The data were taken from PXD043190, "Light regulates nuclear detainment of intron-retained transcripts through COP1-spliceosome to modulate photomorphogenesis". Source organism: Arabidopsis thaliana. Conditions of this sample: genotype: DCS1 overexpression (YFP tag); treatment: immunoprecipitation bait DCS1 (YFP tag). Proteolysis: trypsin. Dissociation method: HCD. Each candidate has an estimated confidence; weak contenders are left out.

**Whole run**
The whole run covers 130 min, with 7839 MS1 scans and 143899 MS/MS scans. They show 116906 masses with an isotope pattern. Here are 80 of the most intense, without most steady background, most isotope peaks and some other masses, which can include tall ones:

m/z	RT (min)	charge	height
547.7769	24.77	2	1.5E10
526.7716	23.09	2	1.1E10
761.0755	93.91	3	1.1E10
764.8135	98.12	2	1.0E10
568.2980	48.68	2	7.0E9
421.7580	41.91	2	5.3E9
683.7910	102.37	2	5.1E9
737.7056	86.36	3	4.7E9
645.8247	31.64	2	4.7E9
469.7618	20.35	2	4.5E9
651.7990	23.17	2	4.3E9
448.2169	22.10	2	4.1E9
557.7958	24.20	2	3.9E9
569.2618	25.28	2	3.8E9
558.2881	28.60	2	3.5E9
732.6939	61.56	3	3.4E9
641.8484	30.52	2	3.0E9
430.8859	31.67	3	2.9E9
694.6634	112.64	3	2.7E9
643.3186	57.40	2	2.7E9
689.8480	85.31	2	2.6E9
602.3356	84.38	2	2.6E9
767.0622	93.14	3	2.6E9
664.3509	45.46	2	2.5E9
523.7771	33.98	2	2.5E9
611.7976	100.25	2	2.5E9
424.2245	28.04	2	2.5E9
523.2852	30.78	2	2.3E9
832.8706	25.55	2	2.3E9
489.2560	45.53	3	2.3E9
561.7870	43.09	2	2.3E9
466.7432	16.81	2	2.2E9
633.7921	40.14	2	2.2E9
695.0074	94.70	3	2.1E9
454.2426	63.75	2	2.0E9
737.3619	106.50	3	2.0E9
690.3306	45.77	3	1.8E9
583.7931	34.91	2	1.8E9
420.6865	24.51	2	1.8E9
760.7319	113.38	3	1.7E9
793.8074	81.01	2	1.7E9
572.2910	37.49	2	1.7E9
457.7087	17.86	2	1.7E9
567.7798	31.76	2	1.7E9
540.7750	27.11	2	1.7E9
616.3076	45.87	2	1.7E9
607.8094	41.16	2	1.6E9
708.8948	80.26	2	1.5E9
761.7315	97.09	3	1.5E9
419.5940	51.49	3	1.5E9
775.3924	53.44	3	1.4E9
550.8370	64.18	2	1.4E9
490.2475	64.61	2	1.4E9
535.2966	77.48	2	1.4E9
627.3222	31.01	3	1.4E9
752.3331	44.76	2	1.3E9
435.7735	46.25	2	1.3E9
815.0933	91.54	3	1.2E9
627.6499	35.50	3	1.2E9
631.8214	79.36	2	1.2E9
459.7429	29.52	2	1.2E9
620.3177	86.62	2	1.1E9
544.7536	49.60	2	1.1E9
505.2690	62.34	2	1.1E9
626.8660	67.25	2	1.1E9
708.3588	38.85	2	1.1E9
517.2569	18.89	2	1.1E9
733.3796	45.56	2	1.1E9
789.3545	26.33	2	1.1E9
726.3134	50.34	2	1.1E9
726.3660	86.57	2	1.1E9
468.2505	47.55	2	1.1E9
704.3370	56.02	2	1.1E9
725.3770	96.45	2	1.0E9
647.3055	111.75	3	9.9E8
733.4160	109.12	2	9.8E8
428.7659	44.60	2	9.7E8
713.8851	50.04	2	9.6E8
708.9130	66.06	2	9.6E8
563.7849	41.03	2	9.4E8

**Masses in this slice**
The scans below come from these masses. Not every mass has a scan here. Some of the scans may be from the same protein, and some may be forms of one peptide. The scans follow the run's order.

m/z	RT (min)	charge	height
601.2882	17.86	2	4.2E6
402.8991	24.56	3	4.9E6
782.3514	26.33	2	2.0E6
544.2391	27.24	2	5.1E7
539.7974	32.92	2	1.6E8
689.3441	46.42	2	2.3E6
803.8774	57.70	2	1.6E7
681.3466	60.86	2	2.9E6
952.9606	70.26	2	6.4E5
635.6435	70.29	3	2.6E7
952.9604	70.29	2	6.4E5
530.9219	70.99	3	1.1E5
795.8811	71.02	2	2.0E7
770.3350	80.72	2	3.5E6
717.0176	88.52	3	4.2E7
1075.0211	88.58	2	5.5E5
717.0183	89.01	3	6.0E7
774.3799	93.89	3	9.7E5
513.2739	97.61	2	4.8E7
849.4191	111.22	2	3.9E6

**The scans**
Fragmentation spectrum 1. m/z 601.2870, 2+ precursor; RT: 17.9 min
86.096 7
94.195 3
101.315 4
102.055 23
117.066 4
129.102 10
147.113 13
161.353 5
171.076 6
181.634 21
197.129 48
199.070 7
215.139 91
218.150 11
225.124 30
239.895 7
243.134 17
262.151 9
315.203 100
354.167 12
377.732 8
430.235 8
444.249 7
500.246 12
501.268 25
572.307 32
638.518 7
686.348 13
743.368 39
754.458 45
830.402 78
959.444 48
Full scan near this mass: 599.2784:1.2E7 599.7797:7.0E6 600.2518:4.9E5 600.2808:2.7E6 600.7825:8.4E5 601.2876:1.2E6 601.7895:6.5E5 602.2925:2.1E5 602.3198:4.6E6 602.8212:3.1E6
Likeliest peptide: ELESGNAGEPAK (99%)
From: Ribulose bisphosphate carboxylase/oxygenase activase, chloroplastic (RCA, P10896)
Interpreted peaks: 147.11 (y1), 218.15 (y2), 315.20 (y3), 444.25 (y4), 501.27 (y5), 572.31 (y6), 686.35 (y7), 743.37 (y8), 830.40 (y9), 959.44 (y10), 243.13 (b2), 129.10 (y1-H2O), 225.12 (b2-H2O), 354.17 (b3-H2O), 102.06 (a1), 215.14 (a2), 86.10 (immonium L/I)

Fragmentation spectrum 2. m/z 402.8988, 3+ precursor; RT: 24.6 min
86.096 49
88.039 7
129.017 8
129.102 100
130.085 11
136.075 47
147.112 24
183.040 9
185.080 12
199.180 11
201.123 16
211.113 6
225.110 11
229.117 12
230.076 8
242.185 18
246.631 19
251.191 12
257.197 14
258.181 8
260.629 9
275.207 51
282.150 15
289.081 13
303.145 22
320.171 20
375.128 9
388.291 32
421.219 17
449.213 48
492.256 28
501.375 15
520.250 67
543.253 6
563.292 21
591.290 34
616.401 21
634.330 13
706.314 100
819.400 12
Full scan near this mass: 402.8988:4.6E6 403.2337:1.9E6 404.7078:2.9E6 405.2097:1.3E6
Likeliest peptide: YREAADLIKK (99%)
From: Ribulose bisphosphate carboxylase/oxygenase activase, chloroplastic (RCA, P10896)
Interpreted peaks: 147.11 (y1), 275.21 (y2), 388.29 (y3), 501.38 (y4), 251.19 (y4++), 616.40 (y5), 320.17 (b2), 449.21 (b3), 225.11 (b3++), 520.25 (b4), 260.63 (b4++), 591.29 (b5), 706.31 (b6), 819.40 (b7), 129.10 (y1-H2O), 130.09 (y1-NH3), 257.20 (y2-H2O), 258.18 (y2-NH3), 303.15 (b2-NH3), 421.22 (a3), 492.26 (a4), 563.29 (a5), 201.12 (DL-CO internal), 229.12 (DL internal), 242.19 (IK internal), 86.10 (immonium L/I), 88.04 (immonium D), 136.08 (immonium Y)

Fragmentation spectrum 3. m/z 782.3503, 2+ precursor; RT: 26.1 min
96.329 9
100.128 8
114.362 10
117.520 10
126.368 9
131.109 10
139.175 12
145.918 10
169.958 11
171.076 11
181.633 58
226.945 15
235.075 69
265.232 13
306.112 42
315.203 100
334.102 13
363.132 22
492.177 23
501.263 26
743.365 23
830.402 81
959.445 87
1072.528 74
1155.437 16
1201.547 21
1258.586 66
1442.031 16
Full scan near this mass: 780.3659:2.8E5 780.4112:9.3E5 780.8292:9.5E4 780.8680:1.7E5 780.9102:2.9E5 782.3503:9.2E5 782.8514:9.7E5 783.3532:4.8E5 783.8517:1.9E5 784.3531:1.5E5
Compared with scan 1, this peptide measures about 362.13 Da heavier. Shared peaks include scan 1's y3, y5, y8, y9 and y10.
Likeliest peptide: M[+15.9949]SAGELESGNAGEPAK (99%)
From: Ribulose bisphosphate carboxylase/oxygenase activase, chloroplastic (RCA, P10896)
Interpreted peaks: 315.20 (y3), 501.26 (y5), 743.37 (y8), 830.40 (y9), 959.45 (y10), 1072.53 (y11), 1258.59 (y13), 235.08 (b2), 306.11 (b3), 363.13 (b4), 492.18 (b5), 171.08 (b2-CH4SO)

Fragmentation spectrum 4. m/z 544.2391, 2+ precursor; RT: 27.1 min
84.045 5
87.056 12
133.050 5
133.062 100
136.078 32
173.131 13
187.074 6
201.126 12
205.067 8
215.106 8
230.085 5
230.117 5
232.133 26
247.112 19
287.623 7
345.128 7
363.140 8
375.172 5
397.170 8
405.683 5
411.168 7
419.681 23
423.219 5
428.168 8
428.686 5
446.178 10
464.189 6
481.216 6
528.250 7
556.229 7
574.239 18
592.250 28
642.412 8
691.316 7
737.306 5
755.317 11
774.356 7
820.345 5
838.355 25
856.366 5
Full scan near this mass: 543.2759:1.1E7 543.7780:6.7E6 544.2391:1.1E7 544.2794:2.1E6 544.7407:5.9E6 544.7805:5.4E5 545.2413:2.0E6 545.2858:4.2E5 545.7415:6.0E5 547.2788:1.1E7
Likeliest peptide: M[+15.9949]GGTTQYTVN (99%)
From: Ribulose bisphosphate carboxylase/oxygenase activase, chloroplastic (RCA, P10896)
Interpreted peaks: 133.06 (y1), 232.13 (y2), 205.07 (b2), 363.14 (b4), 464.19 (b5), 592.25 (b6), 755.32 (b7), 856.37 (b8), 215.11 (y2-NH3), 345.13 (b4-H2O), 446.18 (b5-H2O), 528.25 (b6-CH4SO), 574.24 (b6-H2O), 691.32 (b7-CH4SO), 737.31 (b7-H2O), 838.36 (b8-H2O), 173.13 (TV-CO internal), 201.13 (TV internal), 230.12 (TQ internal), 84.05 (immonium Q-NH3), 87.06 (immonium N), 136.08 (immonium Y)

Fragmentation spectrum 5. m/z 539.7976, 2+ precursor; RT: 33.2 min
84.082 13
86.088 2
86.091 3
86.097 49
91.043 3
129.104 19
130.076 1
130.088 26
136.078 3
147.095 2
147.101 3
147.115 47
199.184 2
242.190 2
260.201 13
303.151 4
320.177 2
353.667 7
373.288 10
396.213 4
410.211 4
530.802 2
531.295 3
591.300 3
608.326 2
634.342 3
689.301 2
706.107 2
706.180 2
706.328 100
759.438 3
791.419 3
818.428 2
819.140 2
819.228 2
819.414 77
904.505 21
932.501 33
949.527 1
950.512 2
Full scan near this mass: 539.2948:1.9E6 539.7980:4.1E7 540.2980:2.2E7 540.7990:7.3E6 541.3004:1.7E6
Against scan 2, the neutral mass is about 128.09 Da lighter. The peaks in common include scan 2's b2, b5, b6, b7 and y1. Shifted by that mass: that scan's y3 to 260.20 (y2 here), y4 to 373.29 (y3 here).
Likeliest peptide: YREAADLIK (99%)
From: Ribulose bisphosphate carboxylase/oxygenase activase, chloroplastic (RCA, P10896)
Interpreted peaks: 147.12 (y1), 260.20 (y2), 373.29 (y3), 759.44 (y7), 320.18 (b2), 591.30 (b5), 706.33 (b6), 353.67 (b6++), 819.41 (b7), 410.21 (b7++), 932.50 (b8), 129.10 (y1-H2O), 130.09 (y1-NH3), 242.19 (y2-H2O), 303.15 (b2-NH3), 689.30 (b6-NH3), 791.42 (a7), 904.51 (a8), 530.80 (parent-H2O++), 531.30 (parent-NH3++), 84.08 (immonium K-NH3), 86.10 (immonium L/I), 136.08 (immonium Y)

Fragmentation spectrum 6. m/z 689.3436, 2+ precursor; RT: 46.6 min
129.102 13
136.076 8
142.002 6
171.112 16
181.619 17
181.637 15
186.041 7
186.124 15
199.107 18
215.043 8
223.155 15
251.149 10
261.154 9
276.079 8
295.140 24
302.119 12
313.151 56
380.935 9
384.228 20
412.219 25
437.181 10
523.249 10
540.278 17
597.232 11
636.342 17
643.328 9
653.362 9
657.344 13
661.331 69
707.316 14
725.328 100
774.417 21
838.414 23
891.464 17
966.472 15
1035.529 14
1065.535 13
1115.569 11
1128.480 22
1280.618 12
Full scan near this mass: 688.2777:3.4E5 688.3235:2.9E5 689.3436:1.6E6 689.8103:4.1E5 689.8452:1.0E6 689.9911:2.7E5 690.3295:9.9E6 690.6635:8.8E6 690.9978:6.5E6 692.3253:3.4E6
Likeliest peptide: PTNVQLPGM[+15.9949]YNK (90%) / PTNVQLP[+15.9949]GMYNK (10%)
From: Ribulose bisphosphate carboxylase/oxygenase activase, chloroplastic (RCA, P10896)
Interpreted peaks (best match): 261.15 (y2), 725.33 (y6), 838.41 (y7), 966.47 (y8), 1065.54 (y9), 1280.62 (y11), 199.11 (b2), 313.15 (b3), 412.22 (b4), 540.28 (b5), 653.36 (b6), 129.10 (y1-H2O), 661.33 (y6-CH4SO), 774.42 (y7-CH4SO), 295.14 (b3-H2O), 523.25 (b5-NH3), 636.34 (b6-NH3), 171.11 (a2), 657.34 (parent-CH4SO++), 302.12 (PGM[+15.9949] internal), 136.08 (immonium Y)

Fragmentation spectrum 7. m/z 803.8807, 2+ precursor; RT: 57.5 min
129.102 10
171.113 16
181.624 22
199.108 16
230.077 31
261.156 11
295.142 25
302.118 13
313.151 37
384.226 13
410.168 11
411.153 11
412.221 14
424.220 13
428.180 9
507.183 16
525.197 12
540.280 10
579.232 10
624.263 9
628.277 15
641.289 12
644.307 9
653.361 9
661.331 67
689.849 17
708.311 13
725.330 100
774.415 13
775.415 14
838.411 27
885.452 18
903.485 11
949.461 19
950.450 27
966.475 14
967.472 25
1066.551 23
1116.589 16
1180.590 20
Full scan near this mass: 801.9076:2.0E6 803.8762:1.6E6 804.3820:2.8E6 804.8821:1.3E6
Against scan 6, this peptide measures about 229.07 Da heavier. Recurring here: scan 6's y2, y6, y7 and y8. Shifted by that mass: scan 6's b2 to 428.18 (b4 here), b4 to 641.29 (b6 here).
Likeliest peptide: DNPTNVQLPGM[+15.9949]YNK (95%)
From: Ribulose bisphosphate carboxylase/oxygenase activase, chloroplastic (RCA, P10896)
Interpreted peaks: 261.16 (y2), 424.22 (y3), 628.28 (y5), 725.33 (y6), 838.41 (y7), 966.48 (y8), 230.08 (b2), 428.18 (b4), 641.29 (b6), 129.10 (y1-H2O), 661.33 (y6-CH4SO), 774.42 (y7-CH4SO), 410.17 (b4-H2O), 411.15 (b4-NH3), 525.20 (b5-NH3), 624.26 (b6-NH3), 295.14 (NPT-H2O internal), 302.12 (PGM[+15.9949] internal), 313.15 (NPT internal), 412.22 (PTNV internal), 540.28 (PTNVQ internal), 653.36 (PTNVQL internal)

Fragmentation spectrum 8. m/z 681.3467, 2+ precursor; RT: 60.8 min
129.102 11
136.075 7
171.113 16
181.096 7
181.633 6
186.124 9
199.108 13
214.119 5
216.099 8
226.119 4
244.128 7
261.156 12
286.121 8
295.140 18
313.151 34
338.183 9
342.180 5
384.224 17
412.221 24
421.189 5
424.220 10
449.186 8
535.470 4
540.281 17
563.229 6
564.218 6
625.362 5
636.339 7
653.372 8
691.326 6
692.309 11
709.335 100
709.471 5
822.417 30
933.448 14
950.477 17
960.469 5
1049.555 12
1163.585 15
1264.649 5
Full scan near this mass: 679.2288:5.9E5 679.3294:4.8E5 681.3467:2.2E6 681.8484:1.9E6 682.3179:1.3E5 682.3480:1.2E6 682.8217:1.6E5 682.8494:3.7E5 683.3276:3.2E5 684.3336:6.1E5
Against scan 6, the neutral mass is about 15.99 Da lighter. Shared peaks include that scan's b2, b3, b4, b5, b6 and y2. Shifted by that mass: that scan's y6 to 709.34, y7 to 822.42, y8 to 950.48, y9 to 1049.56, y11 to 1264.65.
Likeliest peptide: PTNVQLPGMYNK (99%)
From: Ribulose bisphosphate carboxylase/oxygenase activase, chloroplastic (RCA, P10896)
Interpreted peaks: 261.16 (y2), 424.22 (y3), 709.34 (y6), 822.42 (y7), 950.48 (y8), 1049.56 (y9), 1163.59 (y10), 1264.65 (y11), 199.11 (b2), 313.15 (b3), 412.22 (b4), 540.28 (b5), 653.37 (b6), 129.10 (y1-H2O), 244.13 (y2-NH3), 692.31 (y6-NH3), 933.45 (y8-NH3), 181.10 (b2-H2O), 295.14 (b3-H2O), 636.34 (b6-NH3), 171.11 (a2), 384.22 (a4), 186.12 (NV-CO internal), 214.12 (NV internal), 216.10 (TN internal), 286.12 (PGM internal), 342.18 (NVQ internal), 449.19 (PGMY internal), 563.23 (PGMYN internal), 136.08 (immonium Y)

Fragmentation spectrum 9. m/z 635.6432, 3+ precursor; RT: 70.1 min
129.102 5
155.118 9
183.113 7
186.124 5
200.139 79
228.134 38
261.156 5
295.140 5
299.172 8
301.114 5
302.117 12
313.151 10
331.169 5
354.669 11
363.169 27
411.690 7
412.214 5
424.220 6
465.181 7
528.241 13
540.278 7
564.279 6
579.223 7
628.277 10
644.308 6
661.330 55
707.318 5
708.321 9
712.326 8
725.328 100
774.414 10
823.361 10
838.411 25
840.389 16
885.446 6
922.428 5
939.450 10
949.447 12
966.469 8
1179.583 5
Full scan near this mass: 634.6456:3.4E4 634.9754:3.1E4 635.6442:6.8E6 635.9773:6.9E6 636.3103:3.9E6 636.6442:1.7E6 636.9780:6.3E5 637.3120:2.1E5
Relative to scan 7, the neutral mass is about 298.16 Da heavier. Shared peaks include that scan's y2, y3, y5, y6, y7 and y8. Shifted by that mass: that scan's b2 to 528.24 (b5 here), b6 to 939.45 (b9 here).
Likeliest peptide: NIADNPTNVQLPGM[+15.9949]YNK (98%)
From: Ribulose bisphosphate carboxylase/oxygenase activase, chloroplastic (RCA, P10896)
Interpreted peaks: 261.16 (y2), 424.22 (y3), 628.28 (y5), 725.33 (y6), 363.17 (y6++), 838.41 (y7), 966.47 (y8), 1179.58 (y10), 228.13 (b2), 299.17 (b3), 528.24 (b5), 840.39 (b8), 939.45 (b9), 129.10 (y1-H2O), 564.28 (y5-CH4SO), 661.33 (y6-CH4SO), 331.17 (y6-CH4SO++), 774.41 (y7-CH4SO), 949.45 (y8-NH3), 823.36 (b8-NH3), 922.43 (b9-NH3), 200.14 (a2), 295.14 (NPT-H2O internal), 301.11 (ADN internal), 302.12 (PGM[+15.9949] internal), 313.15 (NPT internal), 465.18 (PGM[+15.9949]Y internal), 540.28 (PTNVQ internal), 579.22 (PGM[+15.9949]YN internal)

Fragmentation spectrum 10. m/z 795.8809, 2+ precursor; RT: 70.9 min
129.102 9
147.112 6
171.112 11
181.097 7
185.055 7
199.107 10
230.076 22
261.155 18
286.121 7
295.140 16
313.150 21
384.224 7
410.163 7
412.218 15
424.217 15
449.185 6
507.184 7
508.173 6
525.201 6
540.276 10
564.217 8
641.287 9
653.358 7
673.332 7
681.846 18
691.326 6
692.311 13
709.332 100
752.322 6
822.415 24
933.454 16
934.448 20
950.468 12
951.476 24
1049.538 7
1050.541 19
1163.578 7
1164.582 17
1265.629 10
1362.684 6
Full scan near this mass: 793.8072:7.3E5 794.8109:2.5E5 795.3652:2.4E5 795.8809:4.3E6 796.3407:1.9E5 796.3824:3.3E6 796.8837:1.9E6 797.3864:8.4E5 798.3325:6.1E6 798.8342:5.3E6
Against scan 7, this peptide measures about 16.00 Da lighter. The peaks in common include that scan's b2, b6, y2 and y3. Moved by the same mass: scan 7's y6 to 709.33, y7 to 822.42, y8 to 950.47.
Likeliest peptide: DNPTNVQLPGMYNK (99%)
From: Ribulose bisphosphate carboxylase/oxygenase activase, chloroplastic (RCA, P10896)
Interpreted peaks: 147.11 (y1), 261.16 (y2), 424.22 (y3), 709.33 (y6), 822.42 (y7), 950.47 (y8), 1049.54 (y9), 1163.58 (y10), 230.08 (b2), 641.29 (b6), 129.10 (y1-H2O), 692.31 (y6-NH3), 933.45 (y8-NH3), 410.16 (b4-H2O), 752.32 (b7-NH3), 171.11 (PT-CO internal), 181.10 (PT-H2O internal), 199.11 (PT internal), 286.12 (PGM internal), 295.14 (NPT-H2O internal), 313.15 (NPT internal), 412.22 (PTNV internal), 449.19 (PGMY internal), 540.28 (PTNVQ internal), 653.36 (PTNVQL internal)

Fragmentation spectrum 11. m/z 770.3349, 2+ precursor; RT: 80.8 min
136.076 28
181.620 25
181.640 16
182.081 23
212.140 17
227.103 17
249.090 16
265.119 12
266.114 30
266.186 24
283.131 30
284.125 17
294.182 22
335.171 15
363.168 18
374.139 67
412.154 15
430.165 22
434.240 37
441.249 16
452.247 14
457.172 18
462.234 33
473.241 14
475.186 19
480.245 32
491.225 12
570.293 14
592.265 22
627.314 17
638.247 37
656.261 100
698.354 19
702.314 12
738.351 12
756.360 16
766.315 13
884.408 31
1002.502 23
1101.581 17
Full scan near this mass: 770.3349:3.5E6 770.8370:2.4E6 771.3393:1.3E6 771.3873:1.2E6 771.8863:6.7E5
Likeliest peptide: EGPPVFEQPEM[+15.9949]TY (99%)
From: Ribulose bisphosphate carboxylase/oxygenase activase, chloroplastic (RCA, P10896)
Interpreted peaks: 182.08 (y1), 283.13 (y2), 430.17 (y3), 656.26 (y5), 284.13 (b3), 480.25 (b5), 627.31 (b6), 756.36 (b7), 884.41 (b8), 265.12 (y2-H2O), 412.15 (y3-H2O), 592.27 (y5-CH4SO), 638.25 (y5-H2O), 766.32 (y6-H2O), 266.11 (b3-H2O), 363.17 (b4-H2O), 462.23 (b5-H2O), 738.35 (b7-H2O), 227.10 (PE internal), 249.09 (M[+15.9949]T internal), 294.18 (PPV internal), 374.14 (PEM[+15.9949] internal), 441.25 (PPVF internal), 473.24 (PVFE internal), 475.19 (PEM[+15.9949]T internal), 570.29 (PPVFE internal), 698.35 (PPVFEQ internal), 136.08 (immonium Y)

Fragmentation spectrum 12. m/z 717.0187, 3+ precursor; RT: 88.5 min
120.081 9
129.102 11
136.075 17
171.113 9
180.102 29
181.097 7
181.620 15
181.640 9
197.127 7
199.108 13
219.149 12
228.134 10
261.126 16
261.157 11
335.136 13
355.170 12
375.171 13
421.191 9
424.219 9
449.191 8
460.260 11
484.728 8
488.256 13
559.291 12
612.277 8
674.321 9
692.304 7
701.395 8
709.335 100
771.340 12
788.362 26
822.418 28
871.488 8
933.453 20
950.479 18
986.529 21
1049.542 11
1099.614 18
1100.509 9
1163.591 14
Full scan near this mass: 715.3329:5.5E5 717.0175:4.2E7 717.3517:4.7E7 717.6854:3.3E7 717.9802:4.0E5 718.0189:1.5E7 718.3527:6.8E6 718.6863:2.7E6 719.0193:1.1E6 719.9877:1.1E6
Relative to scan 10, this peptide measures about 558.29 Da heavier. The peaks in common include that scan's y2, y3, y6, y7, y8, y9 and y10. Moved by the same mass: scan 10's b2 to 788.36 (b7 here).
Likeliest peptide: LM[+15.9949]NIADNPTNVQLPGMYNK (99%)
From: Ribulose bisphosphate carboxylase/oxygenase activase, chloroplastic (RCA, P10896)
Interpreted peaks: 261.16 (y2), 424.22 (y3), 612.28 (y5), 709.34 (y6), 355.17 (y6++), 822.42 (y7), 950.48 (y8), 1049.54 (y9), 1163.59 (y10), 261.13 (b2), 375.17 (b3), 488.26 (b4), 559.29 (b5), 674.32 (b6), 788.36 (b7), 1100.51 (b10), 129.10 (y1-H2O), 692.30 (y6-NH3), 933.45 (y8-NH3), 197.13 (b2-CH4SO), 771.34 (b7-NH3), 460.26 (a4), 171.11 (PT-CO internal), 181.10 (PT-H2O internal), 199.11 (PT internal), 228.13 (NI internal), 136.08 (immonium Y)

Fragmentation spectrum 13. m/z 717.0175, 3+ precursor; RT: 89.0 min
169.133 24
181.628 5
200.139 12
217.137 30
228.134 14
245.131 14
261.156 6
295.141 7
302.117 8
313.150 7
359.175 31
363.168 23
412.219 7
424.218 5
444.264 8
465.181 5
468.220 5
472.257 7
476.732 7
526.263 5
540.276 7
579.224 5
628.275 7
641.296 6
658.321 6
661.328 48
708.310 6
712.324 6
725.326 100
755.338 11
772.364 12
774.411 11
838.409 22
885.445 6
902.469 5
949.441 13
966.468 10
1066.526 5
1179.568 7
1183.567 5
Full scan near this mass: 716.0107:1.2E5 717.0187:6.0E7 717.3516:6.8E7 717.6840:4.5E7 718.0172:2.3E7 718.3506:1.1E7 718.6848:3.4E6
Relative to scan 9, this peptide measures about 244.12 Da heavier. Shared peaks include that scan's y2, y3, y5, y6, y6++, y7, y8 and y10. Moved by the same mass: scan 9's b2 to 472.26 (b4 here), b5 to 772.36 (b7 here), b9 to 1183.57 (b11 here).
Likeliest peptide: LMNIADNPTNVQLPGM[+15.9949]YNK (98%)
From: Ribulose bisphosphate carboxylase/oxygenase activase, chloroplastic (RCA, P10896)
Interpreted peaks: 261.16 (y2), 424.22 (y3), 628.28 (y5), 725.33 (y6), 363.17 (y6++), 838.41 (y7), 966.47 (y8), 1179.57 (y10), 245.13 (b2), 359.18 (b3), 472.26 (b4), 658.32 (b6), 772.36 (b7), 1183.57 (b11), 661.33 (y6-CH4SO), 774.41 (y7-CH4SO), 902.47 (y8-CH4SO), 949.44 (y8-NH3), 526.26 (b5-NH3), 641.30 (b6-NH3), 755.34 (b7-NH3), 217.14 (a2), 444.26 (a4), 200.14 (NI-CO internal), 228.13 (NI internal), 295.14 (NPT-H2O internal), 302.12 (PGM[+15.9949] internal), 313.15 (NPT internal), 412.22 (PTNV internal), 465.18 (PGM[+15.9949]Y internal), 540.28 (PTNVQ internal), 579.22 (PGM[+15.9949]YN internal)

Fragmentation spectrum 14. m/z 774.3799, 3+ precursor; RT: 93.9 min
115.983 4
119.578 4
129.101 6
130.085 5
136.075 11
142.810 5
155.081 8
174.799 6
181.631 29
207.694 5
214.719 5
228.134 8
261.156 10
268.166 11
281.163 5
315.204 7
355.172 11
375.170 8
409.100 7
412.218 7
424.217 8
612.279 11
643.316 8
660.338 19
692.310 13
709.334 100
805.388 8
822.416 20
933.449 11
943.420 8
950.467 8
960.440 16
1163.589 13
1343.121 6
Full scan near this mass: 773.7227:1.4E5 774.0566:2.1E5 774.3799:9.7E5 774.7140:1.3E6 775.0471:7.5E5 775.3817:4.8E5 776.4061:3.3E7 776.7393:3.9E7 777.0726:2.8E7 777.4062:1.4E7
Relative to scan 12, the neutral mass is about 172.08 Da heavier. Shared peaks include that scan's y2, y3, y5, y6, y6++, y7, y8 and y10. Shifted by that mass: scan 12's b4 to 660.34 (b6 here), b7 to 960.44 (b9 here).
Likeliest peptide: ATLM[+15.9949]NIADNPTNVQLPGMYNK (90%)
From: Ribulose bisphosphate carboxylase/oxygenase activase, chloroplastic (RCA, P10896)
Interpreted peaks: 261.16 (y2), 424.22 (y3), 612.28 (y5), 709.33 (y6), 355.17 (y6++), 822.42 (y7), 950.47 (y8), 1163.59 (y10), 660.34 (b6), 960.44 (b9), 129.10 (y1-H2O), 130.09 (y1-NH3), 692.31 (y6-NH3), 805.39 (y7-NH3), 933.45 (y8-NH3), 155.08 (b2-H2O), 268.17 (b3-H2O), 643.32 (b6-NH3), 943.42 (b9-NH3), 228.13 (NI internal), 375.17 (LM[+15.9949]N internal), 412.22 (PTNV internal), 136.08 (immonium Y)

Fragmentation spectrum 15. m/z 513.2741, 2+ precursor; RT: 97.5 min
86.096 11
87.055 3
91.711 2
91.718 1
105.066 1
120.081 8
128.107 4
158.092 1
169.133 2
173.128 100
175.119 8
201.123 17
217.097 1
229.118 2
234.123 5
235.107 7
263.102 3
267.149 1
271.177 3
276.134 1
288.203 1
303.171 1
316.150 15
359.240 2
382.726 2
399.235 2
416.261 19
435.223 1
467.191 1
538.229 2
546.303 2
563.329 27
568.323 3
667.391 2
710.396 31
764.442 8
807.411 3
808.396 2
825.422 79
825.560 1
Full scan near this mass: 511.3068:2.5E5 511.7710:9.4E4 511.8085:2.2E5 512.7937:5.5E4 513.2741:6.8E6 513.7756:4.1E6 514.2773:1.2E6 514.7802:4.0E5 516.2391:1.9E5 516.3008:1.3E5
Likeliest peptide: SIDFFGALR (99%)
From: Ribulose bisphosphate carboxylase/oxygenase activase, chloroplastic (RCA, P10896)
Interpreted peaks: 175.12 (y1), 288.20 (y2), 359.24 (y3), 416.26 (y4), 563.33 (y5), 710.40 (y6), 825.42 (y7), 201.12 (b2), 316.15 (b3), 158.09 (y1-NH3), 271.18 (y2-NH3), 399.24 (y4-NH3), 546.30 (y5-NH3), 807.41 (y7-H2O), 808.40 (y7-NH3), 173.13 (a2), 229.12 (ID internal), 235.11 (DF-CO internal), 263.10 (DF internal), 276.13 (FGA internal), 467.19 (DFFG internal), 86.10 (immonium L/I), 120.08 (immonium F)

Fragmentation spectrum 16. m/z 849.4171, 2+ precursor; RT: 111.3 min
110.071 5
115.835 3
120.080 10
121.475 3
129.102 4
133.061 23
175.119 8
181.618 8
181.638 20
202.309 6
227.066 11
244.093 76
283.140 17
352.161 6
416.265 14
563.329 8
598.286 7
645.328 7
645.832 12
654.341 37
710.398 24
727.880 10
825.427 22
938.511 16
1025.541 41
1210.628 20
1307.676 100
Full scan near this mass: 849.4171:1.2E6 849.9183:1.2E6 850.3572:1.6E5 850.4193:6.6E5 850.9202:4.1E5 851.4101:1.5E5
Relative to scan 15, this peptide measures about 672.29 Da heavier. Shared peaks include that scan's y1, y4, y5, y6 and y7.
Likeliest peptide: DQFPGQSIDFFGALR (99%)
From: Ribulose bisphosphate carboxylase/oxygenase activase, chloroplastic (RCA, P10896)
Interpreted peaks: 175.12 (y1), 416.27 (y4), 563.33 (y5), 710.40 (y6), 825.43 (y7), 938.51 (y8), 1025.54 (y9), 1210.63 (y11), 1307.68 (y12), 654.34 (y12++), 727.88 (y13++), 244.09 (b2), 645.83 (y12-NH3++), 227.07 (b2-NH3), 283.14 (PGQ internal), 598.29 (PGQSID internal), 120.08 (immonium F)

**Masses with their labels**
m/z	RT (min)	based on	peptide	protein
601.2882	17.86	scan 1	ELESGNAGEPAK	RCA
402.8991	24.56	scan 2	YREAADLIKK	RCA
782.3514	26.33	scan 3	M[+15.9949]SAGELESGNAGEPAK	RCA
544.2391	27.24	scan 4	M[+15.9949]GGTTQYTVN	RCA
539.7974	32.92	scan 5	YREAADLIK	RCA
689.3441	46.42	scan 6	PTNVQLPGM[+15.9949]YNK (site uncertain)	RCA
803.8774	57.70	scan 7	DNPTNVQLPGM[+15.9949]YNK	RCA
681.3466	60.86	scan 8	PTNVQLPGMYNK	RCA
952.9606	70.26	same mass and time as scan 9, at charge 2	NIADNPTNVQLPGM[+15.9949]YNK	RCA
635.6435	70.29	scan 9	NIADNPTNVQLPGM[+15.9949]YNK	RCA
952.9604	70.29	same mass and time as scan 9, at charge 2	NIADNPTNVQLPGM[+15.9949]YNK	RCA
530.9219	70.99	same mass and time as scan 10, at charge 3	DNPTNVQLPGMYNK	RCA
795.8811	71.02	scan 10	DNPTNVQLPGMYNK	RCA
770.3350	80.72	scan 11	EGPPVFEQPEM[+15.9949]TY	RCA
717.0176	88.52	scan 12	LM[+15.9949]NIADNPTNVQLPGMYNK	RCA
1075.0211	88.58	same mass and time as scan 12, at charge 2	LM[+15.9949]NIADNPTNVQLPGMYNK	RCA
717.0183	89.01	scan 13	LMNIADNPTNVQLPGM[+15.9949]YNK	RCA
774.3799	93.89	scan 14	ATLM[+15.9949]NIADNPTNVQLPGMYNK	RCA
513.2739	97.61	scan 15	SIDFFGALR	RCA
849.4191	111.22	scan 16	DQFPGQSIDFFGALR	RCA

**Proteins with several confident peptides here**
- Scans 1, 2, 3, 4, 5, 6, 7, 8, 9, 10, 11, 12, 13, 14, 15 and 16: 13 peptides of Ribulose bisphosphate carboxylase/oxygenase activase, chloroplastic (RCA, P10896). These scans cover residues 189-204, 210-219, 237-246, 252-272, 335-349 and 378-390 of its 474 residues.